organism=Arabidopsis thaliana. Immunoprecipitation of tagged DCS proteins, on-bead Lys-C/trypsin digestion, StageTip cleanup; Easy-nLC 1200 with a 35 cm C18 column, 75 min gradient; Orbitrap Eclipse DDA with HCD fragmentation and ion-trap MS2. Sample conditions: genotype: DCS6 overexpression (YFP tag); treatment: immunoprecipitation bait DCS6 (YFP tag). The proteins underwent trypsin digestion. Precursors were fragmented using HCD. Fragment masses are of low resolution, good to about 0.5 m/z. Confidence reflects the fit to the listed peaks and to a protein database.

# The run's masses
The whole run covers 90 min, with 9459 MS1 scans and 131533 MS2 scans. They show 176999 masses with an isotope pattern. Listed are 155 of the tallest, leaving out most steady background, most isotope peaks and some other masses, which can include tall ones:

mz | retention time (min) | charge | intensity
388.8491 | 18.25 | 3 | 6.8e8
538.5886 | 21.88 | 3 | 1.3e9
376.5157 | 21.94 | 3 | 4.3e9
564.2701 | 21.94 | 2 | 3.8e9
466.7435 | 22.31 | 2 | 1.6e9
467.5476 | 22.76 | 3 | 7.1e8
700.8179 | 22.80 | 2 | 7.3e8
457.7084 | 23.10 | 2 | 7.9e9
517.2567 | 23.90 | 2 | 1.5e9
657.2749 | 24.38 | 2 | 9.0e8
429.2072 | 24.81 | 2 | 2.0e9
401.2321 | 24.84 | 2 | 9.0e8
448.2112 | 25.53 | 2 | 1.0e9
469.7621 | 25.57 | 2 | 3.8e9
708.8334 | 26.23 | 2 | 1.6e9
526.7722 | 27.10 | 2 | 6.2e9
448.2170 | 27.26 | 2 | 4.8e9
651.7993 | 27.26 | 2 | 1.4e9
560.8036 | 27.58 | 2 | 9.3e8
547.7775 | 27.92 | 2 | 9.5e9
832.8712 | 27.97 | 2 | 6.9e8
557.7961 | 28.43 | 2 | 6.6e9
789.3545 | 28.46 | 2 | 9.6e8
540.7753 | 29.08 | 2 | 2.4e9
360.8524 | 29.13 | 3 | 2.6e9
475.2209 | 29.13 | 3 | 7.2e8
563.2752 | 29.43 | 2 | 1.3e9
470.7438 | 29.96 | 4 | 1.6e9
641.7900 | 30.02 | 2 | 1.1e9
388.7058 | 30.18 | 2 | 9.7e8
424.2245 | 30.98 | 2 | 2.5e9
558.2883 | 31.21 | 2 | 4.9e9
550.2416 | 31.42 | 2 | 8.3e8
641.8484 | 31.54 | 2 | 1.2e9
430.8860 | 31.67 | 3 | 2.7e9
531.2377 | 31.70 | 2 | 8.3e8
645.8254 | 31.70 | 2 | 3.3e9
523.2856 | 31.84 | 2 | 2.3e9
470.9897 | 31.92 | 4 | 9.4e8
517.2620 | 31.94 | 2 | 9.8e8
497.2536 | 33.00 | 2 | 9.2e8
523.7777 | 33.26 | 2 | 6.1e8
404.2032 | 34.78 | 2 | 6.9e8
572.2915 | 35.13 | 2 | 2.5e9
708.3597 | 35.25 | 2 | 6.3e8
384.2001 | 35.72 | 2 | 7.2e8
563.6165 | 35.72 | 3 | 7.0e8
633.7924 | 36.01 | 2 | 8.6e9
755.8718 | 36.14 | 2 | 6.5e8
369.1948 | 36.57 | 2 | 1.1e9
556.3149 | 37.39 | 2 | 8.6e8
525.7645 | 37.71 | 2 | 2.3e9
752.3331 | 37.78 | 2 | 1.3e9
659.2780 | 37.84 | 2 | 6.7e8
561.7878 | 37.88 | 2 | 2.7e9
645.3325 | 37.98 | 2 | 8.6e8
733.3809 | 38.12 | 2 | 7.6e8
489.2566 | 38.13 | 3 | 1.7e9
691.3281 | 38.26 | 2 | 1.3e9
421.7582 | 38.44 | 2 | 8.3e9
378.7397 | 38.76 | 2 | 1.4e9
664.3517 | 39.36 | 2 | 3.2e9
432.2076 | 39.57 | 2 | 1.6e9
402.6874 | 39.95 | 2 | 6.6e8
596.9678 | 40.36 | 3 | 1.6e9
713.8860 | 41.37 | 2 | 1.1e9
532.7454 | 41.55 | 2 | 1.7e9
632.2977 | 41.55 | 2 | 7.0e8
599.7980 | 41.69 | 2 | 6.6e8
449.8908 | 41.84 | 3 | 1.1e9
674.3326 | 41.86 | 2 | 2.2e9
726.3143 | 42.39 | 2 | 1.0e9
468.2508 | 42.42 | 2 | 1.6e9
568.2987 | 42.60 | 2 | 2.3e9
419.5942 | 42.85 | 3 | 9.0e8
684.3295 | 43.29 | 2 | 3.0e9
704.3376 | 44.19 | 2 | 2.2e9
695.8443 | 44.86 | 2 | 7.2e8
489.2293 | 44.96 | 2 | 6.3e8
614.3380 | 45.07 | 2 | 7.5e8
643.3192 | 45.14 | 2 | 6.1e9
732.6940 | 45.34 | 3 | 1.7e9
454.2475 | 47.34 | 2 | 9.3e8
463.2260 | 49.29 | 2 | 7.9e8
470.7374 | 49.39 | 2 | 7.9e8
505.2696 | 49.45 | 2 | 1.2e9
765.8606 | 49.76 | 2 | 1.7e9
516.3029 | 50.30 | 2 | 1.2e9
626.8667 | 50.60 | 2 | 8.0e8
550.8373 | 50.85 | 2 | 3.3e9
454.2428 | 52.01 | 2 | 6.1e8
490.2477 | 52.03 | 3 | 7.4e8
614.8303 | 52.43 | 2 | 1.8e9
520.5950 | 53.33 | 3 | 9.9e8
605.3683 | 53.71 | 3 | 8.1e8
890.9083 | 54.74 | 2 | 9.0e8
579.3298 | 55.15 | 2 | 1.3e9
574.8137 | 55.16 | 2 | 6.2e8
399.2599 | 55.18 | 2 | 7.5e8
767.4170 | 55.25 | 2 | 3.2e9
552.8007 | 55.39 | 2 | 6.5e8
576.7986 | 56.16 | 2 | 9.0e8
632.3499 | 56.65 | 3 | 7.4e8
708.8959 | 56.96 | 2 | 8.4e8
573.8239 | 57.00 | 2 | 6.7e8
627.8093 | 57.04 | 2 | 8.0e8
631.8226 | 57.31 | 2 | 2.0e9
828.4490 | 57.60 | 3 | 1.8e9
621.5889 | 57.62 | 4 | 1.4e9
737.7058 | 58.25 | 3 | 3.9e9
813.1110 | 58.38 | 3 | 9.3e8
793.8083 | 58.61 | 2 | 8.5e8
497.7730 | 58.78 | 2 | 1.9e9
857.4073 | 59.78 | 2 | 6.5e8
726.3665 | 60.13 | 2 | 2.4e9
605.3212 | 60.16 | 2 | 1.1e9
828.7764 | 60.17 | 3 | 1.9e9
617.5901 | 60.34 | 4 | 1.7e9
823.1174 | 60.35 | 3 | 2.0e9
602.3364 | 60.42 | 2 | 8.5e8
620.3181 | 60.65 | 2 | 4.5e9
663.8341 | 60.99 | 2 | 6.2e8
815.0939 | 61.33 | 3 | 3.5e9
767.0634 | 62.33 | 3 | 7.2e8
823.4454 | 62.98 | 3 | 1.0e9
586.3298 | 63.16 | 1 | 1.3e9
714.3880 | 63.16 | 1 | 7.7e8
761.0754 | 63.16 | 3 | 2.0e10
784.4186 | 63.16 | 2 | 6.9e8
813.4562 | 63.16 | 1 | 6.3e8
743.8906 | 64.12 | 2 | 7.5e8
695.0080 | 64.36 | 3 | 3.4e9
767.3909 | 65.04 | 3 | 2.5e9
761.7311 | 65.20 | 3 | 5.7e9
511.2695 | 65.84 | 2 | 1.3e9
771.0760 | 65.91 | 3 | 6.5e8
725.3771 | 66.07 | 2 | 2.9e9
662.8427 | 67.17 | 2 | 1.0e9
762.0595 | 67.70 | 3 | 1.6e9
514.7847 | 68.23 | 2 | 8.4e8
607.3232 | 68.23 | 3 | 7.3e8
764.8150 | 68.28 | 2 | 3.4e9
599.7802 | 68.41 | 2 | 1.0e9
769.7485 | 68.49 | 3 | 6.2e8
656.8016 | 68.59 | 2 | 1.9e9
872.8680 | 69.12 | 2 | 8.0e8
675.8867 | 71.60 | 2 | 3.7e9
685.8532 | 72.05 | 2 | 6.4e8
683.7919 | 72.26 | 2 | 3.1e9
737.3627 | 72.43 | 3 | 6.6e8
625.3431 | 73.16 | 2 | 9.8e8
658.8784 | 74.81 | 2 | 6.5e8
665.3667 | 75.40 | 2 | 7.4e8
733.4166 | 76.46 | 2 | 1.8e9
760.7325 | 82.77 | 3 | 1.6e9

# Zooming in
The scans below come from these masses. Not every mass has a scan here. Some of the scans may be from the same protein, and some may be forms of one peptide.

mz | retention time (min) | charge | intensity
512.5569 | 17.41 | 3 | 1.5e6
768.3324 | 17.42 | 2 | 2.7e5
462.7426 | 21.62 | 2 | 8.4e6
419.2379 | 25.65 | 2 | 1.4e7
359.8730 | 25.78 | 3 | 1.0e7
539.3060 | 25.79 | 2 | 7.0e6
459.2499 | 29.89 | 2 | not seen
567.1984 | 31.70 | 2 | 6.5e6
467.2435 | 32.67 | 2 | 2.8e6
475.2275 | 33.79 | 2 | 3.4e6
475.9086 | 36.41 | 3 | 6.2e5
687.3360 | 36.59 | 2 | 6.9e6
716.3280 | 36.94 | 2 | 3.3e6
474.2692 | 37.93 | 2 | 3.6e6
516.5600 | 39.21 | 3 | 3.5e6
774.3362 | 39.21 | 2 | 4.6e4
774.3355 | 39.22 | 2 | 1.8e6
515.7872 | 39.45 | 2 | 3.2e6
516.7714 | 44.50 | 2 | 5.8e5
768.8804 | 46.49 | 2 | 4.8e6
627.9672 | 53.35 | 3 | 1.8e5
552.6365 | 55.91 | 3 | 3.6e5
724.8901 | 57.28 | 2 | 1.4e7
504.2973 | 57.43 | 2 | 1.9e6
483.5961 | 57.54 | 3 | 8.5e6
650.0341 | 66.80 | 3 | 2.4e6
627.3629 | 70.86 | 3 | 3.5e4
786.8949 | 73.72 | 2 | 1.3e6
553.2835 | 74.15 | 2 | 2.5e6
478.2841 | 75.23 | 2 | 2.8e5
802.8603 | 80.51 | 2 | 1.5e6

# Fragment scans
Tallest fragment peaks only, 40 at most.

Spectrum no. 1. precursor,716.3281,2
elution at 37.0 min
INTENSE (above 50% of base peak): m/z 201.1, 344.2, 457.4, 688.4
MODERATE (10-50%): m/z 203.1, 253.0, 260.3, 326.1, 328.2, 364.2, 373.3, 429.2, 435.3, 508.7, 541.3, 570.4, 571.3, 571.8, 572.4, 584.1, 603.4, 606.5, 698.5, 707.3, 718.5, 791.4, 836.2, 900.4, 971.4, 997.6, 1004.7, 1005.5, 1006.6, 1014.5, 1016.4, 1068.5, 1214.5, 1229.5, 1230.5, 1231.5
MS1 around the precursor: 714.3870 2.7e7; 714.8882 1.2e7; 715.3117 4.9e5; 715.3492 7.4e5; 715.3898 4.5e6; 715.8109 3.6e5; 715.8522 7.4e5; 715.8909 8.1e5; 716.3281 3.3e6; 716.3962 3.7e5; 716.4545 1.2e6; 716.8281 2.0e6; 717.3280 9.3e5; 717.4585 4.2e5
Assigned peaks: y2 203.1, y3 260.3, y10 997.6, y11 1068.5, b2 201.1, b3 364.2, b4 435.3, b8 900.4, b9 1014.5, b12 1229.5, y12-17 1214.5, p-18^2 707.3, b12 isotope 1230.5
Possible sequences:
1) AEYAVDHNNGTGAL, probability 99%

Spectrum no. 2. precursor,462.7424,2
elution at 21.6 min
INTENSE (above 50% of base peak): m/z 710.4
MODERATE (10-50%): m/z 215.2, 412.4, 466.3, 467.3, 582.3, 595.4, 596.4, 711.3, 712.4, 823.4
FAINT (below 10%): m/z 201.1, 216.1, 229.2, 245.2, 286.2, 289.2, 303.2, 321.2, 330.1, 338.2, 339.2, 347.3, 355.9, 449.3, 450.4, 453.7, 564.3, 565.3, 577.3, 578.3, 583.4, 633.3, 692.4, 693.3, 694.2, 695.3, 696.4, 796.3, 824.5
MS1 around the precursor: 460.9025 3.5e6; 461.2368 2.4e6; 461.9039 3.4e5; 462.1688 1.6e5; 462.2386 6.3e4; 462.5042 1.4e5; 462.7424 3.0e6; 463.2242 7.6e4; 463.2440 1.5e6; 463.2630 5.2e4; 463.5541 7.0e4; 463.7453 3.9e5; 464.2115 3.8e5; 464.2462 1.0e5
Assigned peaks: y6 710.4, y6^2 355.9, b2 215.2, b5 582.3, y2-17 229.2, y6-18 692.4, y6-17 693.3, b4-18 449.3, b5-18 564.3, p-18^2 453.7, b4-18 isotope 450.4, b5-18 isotope 565.3, b5 isotope 583.4, y6-17 isotope 694.2, y6 isotope 711.3
Possible sequences:
1) LTHDDPVK, probability 20%
2) LTDHDPVK, probability 5%

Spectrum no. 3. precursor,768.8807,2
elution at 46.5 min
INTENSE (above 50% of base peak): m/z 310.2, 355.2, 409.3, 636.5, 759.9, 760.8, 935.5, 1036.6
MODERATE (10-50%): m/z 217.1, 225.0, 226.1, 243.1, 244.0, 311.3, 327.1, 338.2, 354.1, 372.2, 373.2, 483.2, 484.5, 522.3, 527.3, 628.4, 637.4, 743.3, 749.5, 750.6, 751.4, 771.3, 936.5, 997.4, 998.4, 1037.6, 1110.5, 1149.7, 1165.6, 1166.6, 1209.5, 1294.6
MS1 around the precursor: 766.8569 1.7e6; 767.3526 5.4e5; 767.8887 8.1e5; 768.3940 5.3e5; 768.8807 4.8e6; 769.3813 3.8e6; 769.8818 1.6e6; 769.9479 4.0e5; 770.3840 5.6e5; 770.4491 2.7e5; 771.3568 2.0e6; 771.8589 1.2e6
Assigned peaks: y2 310.2, y3 409.3, y4 522.3, y5 636.5, y6 749.5, y8 935.5, y9 1036.6, y10 1165.6, y11 1294.6, b2 243.1, b3 372.2, b2-18 225.0, b2-17 226.1, b3-18 354.1, b3-17 355.2, b4-18 483.2, b7-17 771.3, b9-18 997.4, b10-18 1110.5, b11-18 1209.5, p-18^2 759.9, y5 isotope 637.4, y8 isotope 936.5, y9 isotope 1037.6, y10 isotope 1166.6
Possible sequences:
1) QNEETGEINIVYK, probability 99%

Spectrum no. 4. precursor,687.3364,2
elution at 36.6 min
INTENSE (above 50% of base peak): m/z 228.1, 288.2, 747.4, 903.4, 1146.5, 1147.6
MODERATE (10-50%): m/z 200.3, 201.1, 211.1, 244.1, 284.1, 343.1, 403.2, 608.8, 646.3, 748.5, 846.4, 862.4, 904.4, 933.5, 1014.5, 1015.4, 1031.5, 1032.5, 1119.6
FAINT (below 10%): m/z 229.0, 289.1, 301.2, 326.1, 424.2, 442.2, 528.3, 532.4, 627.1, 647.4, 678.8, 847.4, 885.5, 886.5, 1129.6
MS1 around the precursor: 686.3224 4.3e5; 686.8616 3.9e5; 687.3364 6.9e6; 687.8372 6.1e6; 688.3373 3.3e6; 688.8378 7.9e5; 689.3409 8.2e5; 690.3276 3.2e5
Assigned peaks: y2 288.2, y3 403.2, y4 532.4, y5 646.3, y6 747.4, y7 846.4, y7^2 424.2, y8 903.4, y9 1031.5, y10 1146.5, b2 228.1, b3 343.1, b5 528.3, b6 627.1, y8-18 885.5, y9-17 1014.5, y10-17 1129.6, b2-17 211.1, b3-17 326.1, a2 200.3, y5 isotope 647.4, y6 isotope 748.5, y7 isotope 847.4, y8 isotope 904.4, y9-17 isotope 1015.4, y9 isotope 1032.5, y10 isotope 1147.6
Possible sequences:
1) NLDQGVTNEDIR, probability 99%

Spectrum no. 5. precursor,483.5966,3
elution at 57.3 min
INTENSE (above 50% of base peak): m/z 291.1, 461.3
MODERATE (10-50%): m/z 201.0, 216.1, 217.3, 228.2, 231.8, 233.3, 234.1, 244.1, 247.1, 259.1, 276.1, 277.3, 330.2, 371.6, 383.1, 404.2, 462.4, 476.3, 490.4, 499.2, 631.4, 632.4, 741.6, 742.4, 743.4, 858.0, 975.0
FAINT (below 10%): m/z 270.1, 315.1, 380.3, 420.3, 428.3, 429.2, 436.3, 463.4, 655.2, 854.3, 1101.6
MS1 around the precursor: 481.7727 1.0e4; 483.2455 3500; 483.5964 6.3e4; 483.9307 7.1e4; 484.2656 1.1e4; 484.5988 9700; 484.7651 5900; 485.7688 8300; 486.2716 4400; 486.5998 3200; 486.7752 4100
Assigned peaks: y2 234.1, y3 291.1, y4 404.2, y5 461.3, y7 631.4, y8^2 380.3, y11 1101.6, b2 201.0, b4 476.3, y2-18 216.1, y8-17 742.4, b3-18 330.2, y5 isotope 462.4, y7 isotope 632.4, y8-17 isotope 743.4
Possible sequences:
1) TVFQVDQGLGIGSK, probability 99%

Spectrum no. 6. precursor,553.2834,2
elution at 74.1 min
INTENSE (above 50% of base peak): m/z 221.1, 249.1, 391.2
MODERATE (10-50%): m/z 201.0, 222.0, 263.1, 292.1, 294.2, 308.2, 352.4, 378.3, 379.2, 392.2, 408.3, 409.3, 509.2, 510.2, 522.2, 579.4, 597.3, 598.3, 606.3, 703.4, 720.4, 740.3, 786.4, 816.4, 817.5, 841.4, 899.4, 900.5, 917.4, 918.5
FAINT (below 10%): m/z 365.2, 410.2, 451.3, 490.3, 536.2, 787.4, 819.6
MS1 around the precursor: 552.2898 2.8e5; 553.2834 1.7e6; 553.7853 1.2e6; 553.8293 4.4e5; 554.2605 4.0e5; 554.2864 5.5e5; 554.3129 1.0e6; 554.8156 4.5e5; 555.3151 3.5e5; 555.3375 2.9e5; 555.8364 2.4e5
Assigned peaks: y6 597.3, b2 249.1, b3 378.3, b4 509.2, b5 606.3, b6 703.4, b7 816.4, b8 917.4, y6-18 579.4, b8-18 899.4, a2 221.1, b3 isotope 379.2, y6 isotope 598.3, b7 isotope 817.5, b8-18 isotope 900.5, b8 isotope 918.5
Possible sequences:
1) TFEMPPLTVA, probability 99%

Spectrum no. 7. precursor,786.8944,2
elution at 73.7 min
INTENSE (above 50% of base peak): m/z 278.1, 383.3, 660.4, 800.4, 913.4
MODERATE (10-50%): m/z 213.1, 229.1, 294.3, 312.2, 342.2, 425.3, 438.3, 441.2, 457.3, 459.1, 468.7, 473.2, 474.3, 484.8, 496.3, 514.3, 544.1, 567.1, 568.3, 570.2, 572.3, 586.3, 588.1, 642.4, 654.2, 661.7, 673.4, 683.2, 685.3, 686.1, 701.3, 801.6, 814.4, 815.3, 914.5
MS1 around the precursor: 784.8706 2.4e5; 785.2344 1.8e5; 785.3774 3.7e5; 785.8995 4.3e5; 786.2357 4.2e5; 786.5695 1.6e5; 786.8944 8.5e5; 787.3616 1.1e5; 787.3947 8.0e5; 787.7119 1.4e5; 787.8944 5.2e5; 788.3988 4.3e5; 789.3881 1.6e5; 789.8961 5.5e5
Assigned peaks: y2 278.1, y6 660.4, b2 213.1, b3 342.2, b4 457.3, b5 586.3, b6 685.3, b7 800.4, b8 913.4, b5-18 568.3, b8 isotope 914.5
Possible sequences:
1) LVEDEVDIPTLAMQ, probability 99%

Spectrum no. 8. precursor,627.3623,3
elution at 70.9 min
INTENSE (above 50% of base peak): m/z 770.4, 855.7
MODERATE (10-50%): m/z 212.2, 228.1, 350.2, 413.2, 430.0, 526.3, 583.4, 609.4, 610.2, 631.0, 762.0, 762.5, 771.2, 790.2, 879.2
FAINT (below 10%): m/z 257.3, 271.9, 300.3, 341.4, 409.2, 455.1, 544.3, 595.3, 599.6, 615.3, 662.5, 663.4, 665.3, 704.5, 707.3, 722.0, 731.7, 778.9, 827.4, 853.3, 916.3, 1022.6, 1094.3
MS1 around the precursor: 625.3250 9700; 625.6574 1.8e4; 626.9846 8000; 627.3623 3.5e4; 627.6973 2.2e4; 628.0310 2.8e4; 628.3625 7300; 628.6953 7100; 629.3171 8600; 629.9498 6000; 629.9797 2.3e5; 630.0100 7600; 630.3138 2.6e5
Assigned peaks: y6 662.5, y8^2 430.0, y11^2 615.3, y13^2 722.0, y14^2 770.4, y15^2 827.4, y16^2 855.7, b3 228.1, b4 341.4, b10 1022.6, b17^2 853.3, y12-18^2 663.4
Possible sequences:
1) AVGLPVDRDVPVIGFIGR, probability 90%

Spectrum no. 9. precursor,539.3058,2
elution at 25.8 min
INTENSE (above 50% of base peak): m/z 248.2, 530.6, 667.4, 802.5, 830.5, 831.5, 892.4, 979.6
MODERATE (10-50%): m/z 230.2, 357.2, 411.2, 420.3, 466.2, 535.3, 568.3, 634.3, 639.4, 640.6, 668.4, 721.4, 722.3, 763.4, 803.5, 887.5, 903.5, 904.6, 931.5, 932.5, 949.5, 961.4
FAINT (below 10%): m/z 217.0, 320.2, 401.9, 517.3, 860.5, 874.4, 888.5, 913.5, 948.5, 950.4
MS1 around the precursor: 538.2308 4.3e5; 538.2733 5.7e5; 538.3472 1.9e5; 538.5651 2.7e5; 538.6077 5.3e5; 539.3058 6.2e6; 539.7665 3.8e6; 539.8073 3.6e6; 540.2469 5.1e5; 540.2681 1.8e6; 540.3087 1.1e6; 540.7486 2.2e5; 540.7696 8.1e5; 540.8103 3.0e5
Assigned peaks: y2 248.2, y3 411.2, y7 721.4, b3 357.2, b6 568.3, b7 667.4, b8 830.5, b9 931.5, b9^2 466.2, y2-18 230.2, y8-17 860.5, b9-18 913.5, p-18^2 530.6, b7 isotope 668.4, y7 isotope 722.3, b8 isotope 831.5, b9 isotope 932.5
Possible sequences:
1) SIRPGGVYTK, probability 99%

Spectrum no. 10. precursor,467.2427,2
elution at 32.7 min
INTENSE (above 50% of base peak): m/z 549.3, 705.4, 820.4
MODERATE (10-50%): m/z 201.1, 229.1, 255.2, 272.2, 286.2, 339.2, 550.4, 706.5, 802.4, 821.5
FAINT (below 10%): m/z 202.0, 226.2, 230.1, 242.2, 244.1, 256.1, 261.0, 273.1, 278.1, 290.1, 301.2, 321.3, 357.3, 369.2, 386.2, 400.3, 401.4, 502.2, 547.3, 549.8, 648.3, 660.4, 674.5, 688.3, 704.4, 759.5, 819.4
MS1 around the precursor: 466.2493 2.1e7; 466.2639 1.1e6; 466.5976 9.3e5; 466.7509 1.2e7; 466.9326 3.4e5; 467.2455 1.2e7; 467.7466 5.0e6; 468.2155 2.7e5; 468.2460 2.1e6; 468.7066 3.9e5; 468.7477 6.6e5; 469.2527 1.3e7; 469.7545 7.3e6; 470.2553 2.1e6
Assigned peaks: y2 272.2, y3 386.2, y4 549.3, y5 648.3, y6 705.4, y7 820.4, b2 229.1, b3 286.2, b7 759.5, y2-17 255.2, y3-17 369.2, y6-17 688.3, y7-18 802.4, a2 201.1, a4 357.3, y6 isotope 706.5, y7 isotope 821.5
Possible sequences:
1) LDGVYNPR, probability 99%

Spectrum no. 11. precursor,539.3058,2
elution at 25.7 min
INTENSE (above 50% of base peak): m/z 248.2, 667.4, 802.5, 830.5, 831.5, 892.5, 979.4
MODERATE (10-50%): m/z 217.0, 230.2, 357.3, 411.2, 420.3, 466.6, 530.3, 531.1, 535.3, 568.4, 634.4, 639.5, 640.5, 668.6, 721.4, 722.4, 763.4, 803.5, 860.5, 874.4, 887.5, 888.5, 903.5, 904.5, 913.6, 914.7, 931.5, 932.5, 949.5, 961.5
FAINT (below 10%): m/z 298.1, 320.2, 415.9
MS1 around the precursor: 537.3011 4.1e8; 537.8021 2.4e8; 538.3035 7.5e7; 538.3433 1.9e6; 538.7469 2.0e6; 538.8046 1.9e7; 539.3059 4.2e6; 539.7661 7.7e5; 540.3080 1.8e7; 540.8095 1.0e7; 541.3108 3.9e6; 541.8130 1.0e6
Same precursor as scan 9 and at about the same time. The peaks in common include that scan's b3, b6, b7, b8, b9, y2, y3 and y7.
Assigned peaks: y2 248.2, y3 411.2, y7 721.4, b3 357.3, b6 568.4, b7 667.4, b8 830.5, b8^2 415.9, b9 931.5, y2-18 230.2, y8-17 860.5, b9-18 913.6, p-18^2 530.3, b7 isotope 668.6, y7 isotope 722.4, b8 isotope 831.5, b9-18 isotope 914.7, b9 isotope 932.5
Possible sequences:
1) SIRPGGVYTK, probability 99%

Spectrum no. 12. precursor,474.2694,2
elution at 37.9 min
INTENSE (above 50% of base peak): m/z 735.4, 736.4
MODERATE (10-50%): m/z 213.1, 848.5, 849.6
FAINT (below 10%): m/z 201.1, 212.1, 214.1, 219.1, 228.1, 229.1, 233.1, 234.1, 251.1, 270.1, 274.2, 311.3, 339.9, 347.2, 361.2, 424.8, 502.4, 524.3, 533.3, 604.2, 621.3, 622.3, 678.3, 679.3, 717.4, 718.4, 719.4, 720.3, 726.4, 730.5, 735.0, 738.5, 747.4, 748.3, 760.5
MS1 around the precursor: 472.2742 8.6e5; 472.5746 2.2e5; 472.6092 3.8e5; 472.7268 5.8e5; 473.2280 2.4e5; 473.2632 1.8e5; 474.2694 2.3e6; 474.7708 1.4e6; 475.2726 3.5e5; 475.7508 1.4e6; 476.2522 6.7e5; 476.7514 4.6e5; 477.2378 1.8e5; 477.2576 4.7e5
Assigned peaks: y2 274.2, y3 361.2, y4 524.3, y5 621.3, y5^2 311.3, y6 678.3, y6^2 339.9, y7 735.4, y8 848.5, b2 213.1, y7-17 718.4, y5 isotope 622.3, y6 isotope 679.3, y7 isotope 736.4, y8 isotope 849.6
Possible sequences:
1) VLGGPYSVR, probability 99%

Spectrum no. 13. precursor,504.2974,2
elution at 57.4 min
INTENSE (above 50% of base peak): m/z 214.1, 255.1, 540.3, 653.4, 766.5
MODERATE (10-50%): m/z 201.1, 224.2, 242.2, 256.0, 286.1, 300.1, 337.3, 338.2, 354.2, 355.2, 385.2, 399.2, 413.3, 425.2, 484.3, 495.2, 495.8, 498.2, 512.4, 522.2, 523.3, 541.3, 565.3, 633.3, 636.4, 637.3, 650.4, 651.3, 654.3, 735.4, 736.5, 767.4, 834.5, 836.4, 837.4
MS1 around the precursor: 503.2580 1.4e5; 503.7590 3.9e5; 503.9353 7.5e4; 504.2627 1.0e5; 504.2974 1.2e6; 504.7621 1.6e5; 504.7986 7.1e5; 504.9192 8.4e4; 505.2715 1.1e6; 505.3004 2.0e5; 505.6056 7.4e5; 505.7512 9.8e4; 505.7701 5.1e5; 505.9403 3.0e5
Assigned peaks: y2 255.1, y3 354.2, y4 425.2, y5 540.3, y6 653.4, y7 766.5, b2 242.2, b3 355.2, b2-18 224.2, b3-18 337.3, b3-17 338.2, b5-18 565.3, b6-18 636.4, b7-18 735.4, b8-18 834.5, a2 214.1, p-18^2 495.2, y5 isotope 541.3, y6 isotope 654.3, b7-18 isotope 736.5, y7 isotope 767.4
Possible sequences:
1) QILIDAVVH, probability 99%

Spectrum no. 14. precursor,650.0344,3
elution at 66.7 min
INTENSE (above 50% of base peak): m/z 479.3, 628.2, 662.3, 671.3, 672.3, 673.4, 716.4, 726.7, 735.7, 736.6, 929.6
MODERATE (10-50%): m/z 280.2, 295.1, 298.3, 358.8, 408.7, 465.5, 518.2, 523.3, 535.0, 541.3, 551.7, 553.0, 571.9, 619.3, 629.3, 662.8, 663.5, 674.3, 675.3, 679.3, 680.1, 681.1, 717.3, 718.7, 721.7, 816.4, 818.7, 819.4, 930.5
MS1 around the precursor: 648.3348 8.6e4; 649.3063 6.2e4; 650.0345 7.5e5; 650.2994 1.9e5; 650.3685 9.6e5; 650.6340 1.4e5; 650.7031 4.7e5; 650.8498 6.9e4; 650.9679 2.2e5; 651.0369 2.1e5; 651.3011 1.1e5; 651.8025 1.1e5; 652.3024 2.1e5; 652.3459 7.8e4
Assigned peaks: y2 295.1, y4 479.3, b7 679.3, b8 816.4, b8^2 408.7, b9 929.6, b9^2 465.5, b12^2 628.2, b13^2 671.3, b14^2 735.7, b15^3 523.3, b9 isotope 930.5
Possible sequences:
1) AGKPILVHIPDLSQPSLY, probability 85%

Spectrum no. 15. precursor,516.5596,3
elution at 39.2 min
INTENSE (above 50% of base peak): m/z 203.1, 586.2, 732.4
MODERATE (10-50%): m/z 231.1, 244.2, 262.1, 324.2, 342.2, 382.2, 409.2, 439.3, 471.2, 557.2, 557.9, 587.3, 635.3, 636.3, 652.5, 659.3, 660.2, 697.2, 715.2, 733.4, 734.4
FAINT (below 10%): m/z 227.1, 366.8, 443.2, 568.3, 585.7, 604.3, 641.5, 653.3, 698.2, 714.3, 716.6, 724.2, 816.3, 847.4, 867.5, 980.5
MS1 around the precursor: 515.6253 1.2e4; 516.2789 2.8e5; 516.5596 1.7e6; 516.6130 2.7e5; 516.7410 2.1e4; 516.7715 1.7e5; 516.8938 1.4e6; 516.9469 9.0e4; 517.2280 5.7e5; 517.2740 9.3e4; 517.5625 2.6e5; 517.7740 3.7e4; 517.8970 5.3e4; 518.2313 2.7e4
Assigned peaks: y2 262.1, y3 409.2, y5 635.3, y6 732.4, y6^2 366.8, y7 847.4, y9^2 557.2, y10^2 586.2, y11^2 659.3, y12^2 724.2, b2 231.1, b7 816.3, y2-18 244.2, y6-18 714.3, b6-18^2 342.2, a2 203.1, y5 isotope 636.3, y6 isotope 733.4
Possible sequences:
1) TEFGHEDPPEFDK, probability 99%

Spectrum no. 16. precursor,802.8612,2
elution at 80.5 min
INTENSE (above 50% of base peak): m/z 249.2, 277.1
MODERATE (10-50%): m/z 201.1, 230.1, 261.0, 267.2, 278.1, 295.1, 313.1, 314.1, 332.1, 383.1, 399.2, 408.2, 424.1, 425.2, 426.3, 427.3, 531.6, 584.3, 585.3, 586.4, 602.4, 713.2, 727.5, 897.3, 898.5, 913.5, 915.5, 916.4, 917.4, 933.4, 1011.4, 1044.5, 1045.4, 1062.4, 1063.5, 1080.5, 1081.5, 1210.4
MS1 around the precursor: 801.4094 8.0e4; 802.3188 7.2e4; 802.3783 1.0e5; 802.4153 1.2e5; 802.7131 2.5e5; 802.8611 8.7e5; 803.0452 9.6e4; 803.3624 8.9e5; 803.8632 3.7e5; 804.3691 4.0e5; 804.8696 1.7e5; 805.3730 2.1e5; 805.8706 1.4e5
Assigned peaks: y2 249.2, b2 230.1, b6 602.4, b9 933.4, b10 1080.5, b3-18 313.1, b3-17 314.1, b4-18 426.3, b4-17 427.3, b6-18 584.3, b6-17 585.3, b9-18 915.5, b10-18 1062.4, b10 isotope 1081.5
Possible sequences:
1) QTTIGTEDSFFEMV, probability 90%

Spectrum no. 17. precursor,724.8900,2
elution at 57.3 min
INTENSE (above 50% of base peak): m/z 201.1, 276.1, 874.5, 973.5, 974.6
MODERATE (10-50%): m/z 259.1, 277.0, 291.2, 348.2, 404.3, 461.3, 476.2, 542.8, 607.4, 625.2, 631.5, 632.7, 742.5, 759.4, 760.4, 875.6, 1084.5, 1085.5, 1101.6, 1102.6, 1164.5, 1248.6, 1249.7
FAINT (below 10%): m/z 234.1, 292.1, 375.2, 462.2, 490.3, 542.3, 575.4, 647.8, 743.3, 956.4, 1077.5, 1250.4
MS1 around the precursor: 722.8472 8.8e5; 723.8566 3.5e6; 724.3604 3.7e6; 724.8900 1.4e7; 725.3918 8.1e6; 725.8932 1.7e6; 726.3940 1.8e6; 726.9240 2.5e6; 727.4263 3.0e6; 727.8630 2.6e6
Same neutral mass as scan 5, in a different charge state and at about the same time. Shared peaks include that scan's b2, b4, y2, y3, y4, y5, y7 and y11.
Assigned peaks: y2 234.1, y3 291.2, y4 404.3, y5 461.3, y7 631.5, y8 759.4, y9 874.5, y10 973.5, y11 1101.6, y12 1248.6, y12^2 625.2, b2 201.1, b3 348.2, b4 476.2, b5 575.4, y8-17 742.5, y10-17 956.4, y11-17 1084.5, y11-18^2 542.3, y5 isotope 462.2, y8-17 isotope 743.3, y8 isotope 760.4, y9 isotope 875.6, y10 isotope 974.6, y11-17 isotope 1085.5, y11 isotope 1102.6, y12 isotope 1249.7
Possible sequences:
1) TVFQVDQGLGIGSK, probability 99%

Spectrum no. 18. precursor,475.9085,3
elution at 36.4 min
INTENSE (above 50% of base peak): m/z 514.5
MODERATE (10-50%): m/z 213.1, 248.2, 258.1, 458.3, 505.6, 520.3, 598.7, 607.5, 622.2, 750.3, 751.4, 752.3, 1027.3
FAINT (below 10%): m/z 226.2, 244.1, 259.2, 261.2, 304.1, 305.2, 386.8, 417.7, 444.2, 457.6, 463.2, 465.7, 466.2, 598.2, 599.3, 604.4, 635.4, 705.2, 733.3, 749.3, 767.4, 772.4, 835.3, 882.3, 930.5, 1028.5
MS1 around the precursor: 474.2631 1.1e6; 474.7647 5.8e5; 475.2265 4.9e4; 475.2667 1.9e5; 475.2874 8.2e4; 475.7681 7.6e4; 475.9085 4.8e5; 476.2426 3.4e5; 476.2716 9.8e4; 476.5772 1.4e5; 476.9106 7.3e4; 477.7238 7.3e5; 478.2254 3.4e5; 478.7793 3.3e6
Assigned peaks: y2 261.2, y5 520.3, y6 635.4, y7 772.4, y7^2 386.8, y9 930.5, y9^2 465.7, y10 1027.3, y10^2 514.5, y11^2 607.5, b2 213.1, y2-17 244.1, y11-18^2 598.2, y10 isotope 1028.5
Possible sequences:
1) IVWPGTHDSATNK, probability 99%

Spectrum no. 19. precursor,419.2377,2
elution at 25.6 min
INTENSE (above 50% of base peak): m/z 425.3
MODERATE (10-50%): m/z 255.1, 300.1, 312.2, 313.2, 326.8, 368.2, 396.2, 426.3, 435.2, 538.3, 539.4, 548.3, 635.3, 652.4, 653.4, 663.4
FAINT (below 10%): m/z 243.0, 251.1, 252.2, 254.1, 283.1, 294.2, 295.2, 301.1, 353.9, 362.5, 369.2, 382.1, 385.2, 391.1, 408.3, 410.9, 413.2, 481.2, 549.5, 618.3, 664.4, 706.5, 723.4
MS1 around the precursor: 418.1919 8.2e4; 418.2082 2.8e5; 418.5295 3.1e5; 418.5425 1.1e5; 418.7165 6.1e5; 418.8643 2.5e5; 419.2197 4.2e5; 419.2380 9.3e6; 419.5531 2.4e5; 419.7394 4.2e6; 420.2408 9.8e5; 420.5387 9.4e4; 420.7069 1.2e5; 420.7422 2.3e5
Assigned peaks: -
Possible sequences: unassigned

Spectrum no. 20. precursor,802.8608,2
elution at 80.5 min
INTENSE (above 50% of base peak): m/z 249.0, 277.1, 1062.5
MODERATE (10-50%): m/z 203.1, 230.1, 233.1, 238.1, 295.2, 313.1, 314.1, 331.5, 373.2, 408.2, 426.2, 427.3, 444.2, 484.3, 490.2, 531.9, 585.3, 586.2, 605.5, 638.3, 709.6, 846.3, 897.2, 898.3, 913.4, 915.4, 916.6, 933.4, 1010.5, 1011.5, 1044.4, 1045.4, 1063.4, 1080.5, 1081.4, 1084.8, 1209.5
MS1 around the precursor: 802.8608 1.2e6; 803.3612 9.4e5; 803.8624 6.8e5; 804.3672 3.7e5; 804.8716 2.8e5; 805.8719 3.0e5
The same precursor as scan 16 and at about the same time. Recurring here: that scan's b2, b9, b10 and y2.
Assigned peaks: y2 249.0, b2 230.1, b4 444.2, b8 846.3, b9 933.4, b10 1080.5, b3-18 313.1, b4-18 426.2, b4-17 427.3, b5-17 484.3, b6-17 585.3, b9-18 915.4, b10-18 1062.5, b11-18 1209.5, b9-18 isotope 916.6, b10 isotope 1081.4
Possible sequences:
1) QTTIGTEDSFFEMV, probability 99%

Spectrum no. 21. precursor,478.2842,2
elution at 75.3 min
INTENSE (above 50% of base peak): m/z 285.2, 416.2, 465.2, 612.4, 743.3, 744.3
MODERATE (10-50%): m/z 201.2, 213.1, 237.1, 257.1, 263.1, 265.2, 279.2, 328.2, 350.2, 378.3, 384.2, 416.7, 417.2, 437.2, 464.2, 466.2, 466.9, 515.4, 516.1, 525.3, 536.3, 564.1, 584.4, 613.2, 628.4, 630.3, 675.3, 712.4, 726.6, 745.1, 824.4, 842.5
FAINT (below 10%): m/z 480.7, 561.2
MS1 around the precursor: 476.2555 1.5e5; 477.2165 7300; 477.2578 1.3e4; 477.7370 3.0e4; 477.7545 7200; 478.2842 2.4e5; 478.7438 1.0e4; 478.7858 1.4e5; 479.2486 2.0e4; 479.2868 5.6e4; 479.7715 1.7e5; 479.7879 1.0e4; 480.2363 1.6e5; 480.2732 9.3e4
Assigned peaks: y2 279.2, y3 416.2, y4 515.4, y5 628.4, y6 743.3, y7 842.5, b2 213.1, b3 328.2, b7 824.4
Possible sequences:
1) LVDIVHFL, probability 99%

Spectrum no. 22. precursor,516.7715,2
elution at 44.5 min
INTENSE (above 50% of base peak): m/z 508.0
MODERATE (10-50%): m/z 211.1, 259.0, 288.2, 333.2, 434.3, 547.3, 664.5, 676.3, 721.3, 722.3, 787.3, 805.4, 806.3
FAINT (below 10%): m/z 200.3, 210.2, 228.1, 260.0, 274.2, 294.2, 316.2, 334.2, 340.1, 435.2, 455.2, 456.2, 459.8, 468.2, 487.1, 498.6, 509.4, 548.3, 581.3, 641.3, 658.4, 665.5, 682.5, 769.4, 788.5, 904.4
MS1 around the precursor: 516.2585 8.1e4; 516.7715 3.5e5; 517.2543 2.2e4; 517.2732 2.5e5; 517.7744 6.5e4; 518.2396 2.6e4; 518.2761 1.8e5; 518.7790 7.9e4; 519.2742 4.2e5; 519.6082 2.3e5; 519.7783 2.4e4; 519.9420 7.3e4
Assigned peaks: y2 333.2, y3 434.3, y4 547.3, y4^2 274.2, y5 676.3, y6 805.4, y7 904.4, b2 228.1, y2-17 316.2, y5-18 658.4, y6-18 787.3, b2-18 210.2, b2-17 211.1, b3-17 340.1, b4-18 468.2, b5-18 581.3, p-18^2 508.0, y3 isotope 435.2, y4 isotope 548.3, y6 isotope 806.3
Possible sequences:
1) QVEELTWK, probability 98%

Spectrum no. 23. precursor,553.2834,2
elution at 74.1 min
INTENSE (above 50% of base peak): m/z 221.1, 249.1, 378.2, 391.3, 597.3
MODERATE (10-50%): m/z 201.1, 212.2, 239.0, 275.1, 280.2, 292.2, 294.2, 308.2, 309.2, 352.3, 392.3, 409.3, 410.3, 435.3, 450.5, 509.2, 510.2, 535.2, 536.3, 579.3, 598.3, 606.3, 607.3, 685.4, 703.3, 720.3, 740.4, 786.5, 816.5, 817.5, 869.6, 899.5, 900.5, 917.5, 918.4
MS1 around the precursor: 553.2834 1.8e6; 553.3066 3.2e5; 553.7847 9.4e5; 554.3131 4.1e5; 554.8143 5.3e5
The same precursor as scan 6 and at about the same time. The peaks in common include that scan's b2, b3, b4, b5, b6, b7, b8 and y6.
Assigned peaks: y6 597.3, b2 249.1, b3 378.2, b4 509.2, b5 606.3, b6 703.3, b7 816.5, b8 917.5, b6-18 685.4, b8-18 899.5, a2 221.1, y6 isotope 598.3, b5 isotope 607.3, b7 isotope 817.5, b8-18 isotope 900.5, b8 isotope 918.4
Possible sequences:
1) TFEMPPLTVA, probability 99%

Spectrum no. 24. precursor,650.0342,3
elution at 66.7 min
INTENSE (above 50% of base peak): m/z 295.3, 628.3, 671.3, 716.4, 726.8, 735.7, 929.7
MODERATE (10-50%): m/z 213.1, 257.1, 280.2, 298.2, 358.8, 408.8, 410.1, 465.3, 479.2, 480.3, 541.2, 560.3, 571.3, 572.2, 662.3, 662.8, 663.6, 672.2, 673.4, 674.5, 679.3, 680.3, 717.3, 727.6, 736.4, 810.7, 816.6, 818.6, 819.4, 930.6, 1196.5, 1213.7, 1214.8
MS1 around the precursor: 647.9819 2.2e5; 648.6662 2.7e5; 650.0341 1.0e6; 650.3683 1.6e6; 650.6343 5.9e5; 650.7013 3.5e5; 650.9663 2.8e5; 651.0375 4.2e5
Same precursor as scan 14 and at about the same time. Recurring here: scan 14's b8^2, b9, b9^2, b12^2, b13^2, b14^2, y2 and y4.
Assigned peaks: y2 295.3, y4 479.2, b3 257.1, b7 679.3, b8 816.6, b8^2 408.8, b9 929.7, b9^2 465.3, b11^2 571.3, b12^2 628.3, b13^2 671.3, b14^2 735.7, b16-18^2 818.6, b7 isotope 680.3
Possible sequences:
1) AGKPILVHIPDLSQPSLY, probability 99%

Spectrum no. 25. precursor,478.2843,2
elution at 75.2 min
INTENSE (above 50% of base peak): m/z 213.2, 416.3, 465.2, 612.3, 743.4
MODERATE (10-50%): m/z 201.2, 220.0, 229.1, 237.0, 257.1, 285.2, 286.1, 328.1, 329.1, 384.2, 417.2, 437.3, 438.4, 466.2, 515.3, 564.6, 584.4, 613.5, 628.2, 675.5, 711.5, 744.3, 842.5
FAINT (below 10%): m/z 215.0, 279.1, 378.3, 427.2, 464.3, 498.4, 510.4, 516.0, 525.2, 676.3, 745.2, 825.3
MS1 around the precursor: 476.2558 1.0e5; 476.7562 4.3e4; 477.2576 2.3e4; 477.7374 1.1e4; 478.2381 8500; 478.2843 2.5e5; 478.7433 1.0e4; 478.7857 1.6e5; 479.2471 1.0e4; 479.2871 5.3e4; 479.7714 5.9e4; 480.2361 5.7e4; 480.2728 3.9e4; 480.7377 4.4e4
The same precursor as scan 21 and at about the same time. Recurring here: scan 21's b2, b3, y2, y3, y4, y5, y6 and y7.
Assigned peaks: y2 279.1, y3 416.3, y4 515.3, y5 628.2, y6 743.4, y7 842.5, b2 213.2, b3 328.1, y3 isotope 417.2, y6 isotope 744.3
Possible sequences:
1) LVDIVHFL, probability 99%

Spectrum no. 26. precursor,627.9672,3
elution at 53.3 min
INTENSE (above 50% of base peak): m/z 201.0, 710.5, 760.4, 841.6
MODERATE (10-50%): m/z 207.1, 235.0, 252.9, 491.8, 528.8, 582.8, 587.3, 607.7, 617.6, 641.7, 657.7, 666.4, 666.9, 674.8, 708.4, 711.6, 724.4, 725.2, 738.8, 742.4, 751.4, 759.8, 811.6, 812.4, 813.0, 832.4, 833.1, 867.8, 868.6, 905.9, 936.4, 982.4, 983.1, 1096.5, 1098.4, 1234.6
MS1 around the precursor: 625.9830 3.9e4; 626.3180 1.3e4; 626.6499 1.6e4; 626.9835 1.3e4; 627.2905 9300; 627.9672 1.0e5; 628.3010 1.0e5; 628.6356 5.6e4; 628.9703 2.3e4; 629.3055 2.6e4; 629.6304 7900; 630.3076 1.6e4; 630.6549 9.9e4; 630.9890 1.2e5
Assigned peaks: y6 710.5, y7 811.6, y8 868.6, y9 982.4, y9^2 491.8, y10 1096.5, y11^2 617.6, y12^2 674.8, y13^2 724.4, y14^2 759.8, y15^2 841.6, y16^2 905.9, b2 201.0, y15-18^2 832.4, b13-18^2 641.7, y6 isotope 711.6
Possible sequences:
1) AEYAVDHNNGTGALFFR, probability 99%

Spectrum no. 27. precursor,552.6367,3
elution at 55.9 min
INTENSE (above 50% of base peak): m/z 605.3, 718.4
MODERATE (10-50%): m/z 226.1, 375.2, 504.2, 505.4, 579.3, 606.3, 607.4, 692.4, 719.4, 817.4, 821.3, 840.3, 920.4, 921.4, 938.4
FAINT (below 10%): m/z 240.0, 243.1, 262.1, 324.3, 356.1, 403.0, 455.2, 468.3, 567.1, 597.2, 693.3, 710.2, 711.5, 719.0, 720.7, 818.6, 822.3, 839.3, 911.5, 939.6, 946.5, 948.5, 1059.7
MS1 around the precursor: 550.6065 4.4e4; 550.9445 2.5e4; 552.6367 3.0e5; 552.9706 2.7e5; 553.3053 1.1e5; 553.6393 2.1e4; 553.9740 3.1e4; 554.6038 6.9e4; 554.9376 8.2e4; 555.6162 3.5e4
Assigned peaks: y2 262.1, y3 375.2, y4 504.2, y5 605.3, y6 718.4, y7 817.4, y8 946.5, y9 1059.7, b5 597.2, b6 710.2, b7 839.3, b8 938.4, b2-18 240.0, b5-18 579.3, b6-18 692.4, b8-18 920.4, b8-17 921.4, y5 isotope 606.3, y7 isotope 818.6, b8 isotope 939.6
Possible sequences:
1) EKNPQLEVITELSR, probability 99%

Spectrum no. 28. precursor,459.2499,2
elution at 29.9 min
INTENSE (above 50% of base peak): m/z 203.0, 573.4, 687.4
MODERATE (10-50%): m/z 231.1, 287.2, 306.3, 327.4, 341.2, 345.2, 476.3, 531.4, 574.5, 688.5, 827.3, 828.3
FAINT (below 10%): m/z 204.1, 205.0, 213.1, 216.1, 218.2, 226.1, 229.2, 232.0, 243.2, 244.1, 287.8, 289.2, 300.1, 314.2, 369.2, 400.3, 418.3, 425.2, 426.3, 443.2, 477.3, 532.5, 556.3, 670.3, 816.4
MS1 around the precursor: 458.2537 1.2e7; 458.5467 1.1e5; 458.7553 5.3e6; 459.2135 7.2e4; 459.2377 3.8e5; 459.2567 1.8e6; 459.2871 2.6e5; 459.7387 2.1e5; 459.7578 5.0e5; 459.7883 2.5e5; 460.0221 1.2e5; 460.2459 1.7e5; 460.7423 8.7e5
Assigned peaks: y2 218.2, y3 289.2, y4 418.3, y5 531.4, y7 687.4, b2 231.1, y4-18 400.3, y7-17 670.3, b2-18 213.1, b4-18 369.2, a2 203.0, y5 isotope 532.5, y7 isotope 688.5
Possible sequences:
1) ETGVLEAAK, probability 95%

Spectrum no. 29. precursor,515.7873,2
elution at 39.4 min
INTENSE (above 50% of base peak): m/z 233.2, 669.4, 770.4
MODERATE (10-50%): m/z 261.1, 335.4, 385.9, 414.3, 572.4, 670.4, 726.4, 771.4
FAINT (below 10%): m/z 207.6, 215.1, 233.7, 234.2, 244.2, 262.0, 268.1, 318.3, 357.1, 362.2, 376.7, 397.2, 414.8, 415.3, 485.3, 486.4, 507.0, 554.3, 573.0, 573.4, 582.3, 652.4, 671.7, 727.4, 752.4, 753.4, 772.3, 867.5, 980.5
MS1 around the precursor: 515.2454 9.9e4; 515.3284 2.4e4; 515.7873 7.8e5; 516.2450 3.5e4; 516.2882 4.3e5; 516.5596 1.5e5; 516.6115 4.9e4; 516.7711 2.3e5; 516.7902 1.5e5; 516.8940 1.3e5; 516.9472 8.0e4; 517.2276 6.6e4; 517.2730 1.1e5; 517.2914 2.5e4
Assigned peaks: y4 414.3, y5 485.3, y6 572.4, y7 669.4, y7^2 335.4, y8 770.4, y8^2 385.9, b2 261.1, b3 362.2, y4-17 397.2, y6-18 554.3, y7-17 652.4, y8-18 752.4, y8-17 753.4, b2-17 244.2, a2 233.2, p-18^2 507.0, y5 isotope 486.4, y7 isotope 670.4, y8 isotope 771.4
Possible sequences:
1) FITPSAPAAR, probability 99%

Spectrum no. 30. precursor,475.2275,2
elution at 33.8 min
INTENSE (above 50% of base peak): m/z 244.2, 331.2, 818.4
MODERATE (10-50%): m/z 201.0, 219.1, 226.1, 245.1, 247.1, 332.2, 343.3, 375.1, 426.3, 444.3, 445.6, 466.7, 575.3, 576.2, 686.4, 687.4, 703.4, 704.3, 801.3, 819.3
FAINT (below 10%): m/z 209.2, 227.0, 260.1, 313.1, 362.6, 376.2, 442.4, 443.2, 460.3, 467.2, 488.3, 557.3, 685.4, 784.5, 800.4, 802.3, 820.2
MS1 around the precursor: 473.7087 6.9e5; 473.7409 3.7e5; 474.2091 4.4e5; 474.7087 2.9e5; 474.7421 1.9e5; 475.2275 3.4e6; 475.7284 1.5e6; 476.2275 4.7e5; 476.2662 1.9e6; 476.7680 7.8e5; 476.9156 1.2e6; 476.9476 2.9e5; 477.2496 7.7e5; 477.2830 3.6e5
Assigned peaks: y2 244.2, y3 331.2, y4 444.3, y5 575.3, y6 703.4, y7 818.4, b2 247.1, b3 375.1, y2-18 226.1, y3-18 313.1, y4-18 426.3, y5-18 557.3, y6-18 685.4, y6-17 686.4, y6-18^2 343.3, y7-18 800.4, y7-17 801.3, b4-18 488.3, a2 219.1, b3 isotope 376.2, y5 isotope 576.2, y6-17 isotope 687.4, y6 isotope 704.3, y7-17 isotope 802.3, y7 isotope 819.3
Possible sequences:
1) MDQMLSPK, probability 99%

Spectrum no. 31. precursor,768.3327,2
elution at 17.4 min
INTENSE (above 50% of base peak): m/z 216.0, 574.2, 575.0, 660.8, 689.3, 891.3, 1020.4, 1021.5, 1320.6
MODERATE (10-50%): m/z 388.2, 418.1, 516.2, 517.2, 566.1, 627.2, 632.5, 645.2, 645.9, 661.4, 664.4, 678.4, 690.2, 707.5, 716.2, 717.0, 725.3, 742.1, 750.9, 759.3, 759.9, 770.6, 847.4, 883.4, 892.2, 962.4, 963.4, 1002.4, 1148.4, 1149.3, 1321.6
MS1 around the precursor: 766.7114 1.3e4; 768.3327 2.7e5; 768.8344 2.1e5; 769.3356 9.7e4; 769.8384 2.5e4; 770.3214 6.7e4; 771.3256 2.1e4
Assigned peaks: y3 418.1, y4 517.2, y5 574.2, y6 689.3, y8 891.3, y9 1020.4, y10 1148.4, y11^2 632.5, y12 1320.6, y12^2 660.8, y13^2 725.3, b2 216.0, b4 388.2, b5 516.2, b6 645.2, b8 847.4, b9 962.4, b6-18 627.2, y9-18 or b10-17 1002.4, p-18^2 759.3, y6 isotope 690.2, y8 isotope 892.2, b9 isotope 963.4, y9 isotope 1021.5, y10 isotope 1149.3, y12 isotope 1321.6
Possible sequences:
1) SQGDKESDDGVNER, probability 99%

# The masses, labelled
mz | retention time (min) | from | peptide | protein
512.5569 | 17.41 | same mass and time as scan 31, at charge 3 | SQGDKESDDGVNER | hypothetical protein (A0A7G2EYD8)
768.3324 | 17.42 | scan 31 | SQGDKESDDGVNER | hypothetical protein (A0A7G2EYD8)
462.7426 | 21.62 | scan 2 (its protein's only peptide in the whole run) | LTHDDPVK (only a guess) | ATJ20, if the peptide is right (rests on one peptide)
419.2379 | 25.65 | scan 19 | no label | -
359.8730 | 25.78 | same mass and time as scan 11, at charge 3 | SIRPGGVYTK | TOC75-3
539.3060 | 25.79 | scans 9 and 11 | SIRPGGVYTK | TOC75-3
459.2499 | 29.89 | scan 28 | ETGVLEAAK | XI-H
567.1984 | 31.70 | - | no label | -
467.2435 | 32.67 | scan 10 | LDGVYNPR | TOC75-3
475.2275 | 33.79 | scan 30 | MDQMLSPK | HPP transmembrane region domain-containing protein (Q8LAK4)
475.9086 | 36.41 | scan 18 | IVWPGTHDSATNK | F20M13.250
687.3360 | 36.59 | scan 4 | NLDQGVTNEDIR | ALY4 (or a close relative)
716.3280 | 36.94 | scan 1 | AEYAVDHNNGTGAL | TOC75-3
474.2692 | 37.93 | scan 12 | VLGGPYSVR | TOC75-3
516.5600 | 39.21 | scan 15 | TEFGHEDPPEFDK | F20M13.250
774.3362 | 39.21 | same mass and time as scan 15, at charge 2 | TEFGHEDPPEFDK | F20M13.250
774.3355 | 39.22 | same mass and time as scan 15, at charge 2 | TEFGHEDPPEFDK | F20M13.250
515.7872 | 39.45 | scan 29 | FITPSAPAAR | HPP transmembrane region domain-containing protein (Q8LAK4)
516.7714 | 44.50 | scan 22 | QVEELTWK | XI-H
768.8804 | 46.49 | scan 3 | QNEETGEINIVYK | Similarity to ribosomal protein 30S subunit (Q9FLV3)
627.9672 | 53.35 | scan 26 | AEYAVDHNNGTGALFFR | TOC75-3
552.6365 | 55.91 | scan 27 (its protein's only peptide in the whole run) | EKNPQLEVITELSR | Large ribosomal subunit protein mL43 (F4J9E4) (rests on one peptide)
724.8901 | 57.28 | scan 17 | TVFQVDQGLGIGSK | TOC75-3
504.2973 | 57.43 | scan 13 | QILIDAVVH | ABC1K1
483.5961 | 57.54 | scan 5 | TVFQVDQGLGIGSK | TOC75-3
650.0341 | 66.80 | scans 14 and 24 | AGKPILVHIPDLSQPSLY | Hyccin (A0A178UFA2)
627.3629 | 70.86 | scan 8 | AVGLPVDRDVPVIGFIGR | GBSS1
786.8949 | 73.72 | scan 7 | LVEDEVDIPTLAMQ | ABC1K1
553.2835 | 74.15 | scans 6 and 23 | TFEMPPLTVA | Similarity to ribosomal protein 30S subunit (Q9FLV3)
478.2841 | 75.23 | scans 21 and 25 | LVDIVHFL | PSI3
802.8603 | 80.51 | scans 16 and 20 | QTTIGTEDSFFEMV | TOC75-3

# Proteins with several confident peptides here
- Scans 1, 5, 9, 10, 11, 12, 16, 17, 20 and 26: 7 peptides of Protein TOC75-3, chloroplastic (TOC75-3, Q9STE8). These scans cover residues 183-206, 521-528, 651-664, 716-724 and 797-813 of its 818 residues.
- Scans 3, 6 and 23: 2 peptides of Similarity to ribosomal protein 30S subunit (Q9FLV3). These scans cover residues 292-301 and 318-330 of its 365 residues.
- Scans 7 and 13: 2 peptides of Protein ACTIVITY OF BC1 COMPLEX KINASE 1, chloroplastic (ABC1K1, Q8RWG1). These scans cover residues 431-439 and 645-658 of its 682 residues.
- Scans 15 and 18: 2 peptides of AT4g38690/F20M13_250 (F20M13.250, Q9SZP6). These scans cover residues 60-72 and 146-158 of its 318 residues.
- Scans 22 and 28: 2 peptides of Myosin-14 (XI-H, F4JM19). These scans cover residues 889-897 and 903-910 of its 1516 residues.
- Scans 29 and 30: 2 peptides of HPP transmembrane region domain-containing protein (Q8LAK4). These scans cover residues 112-119 and 136-145 of its 243 residues.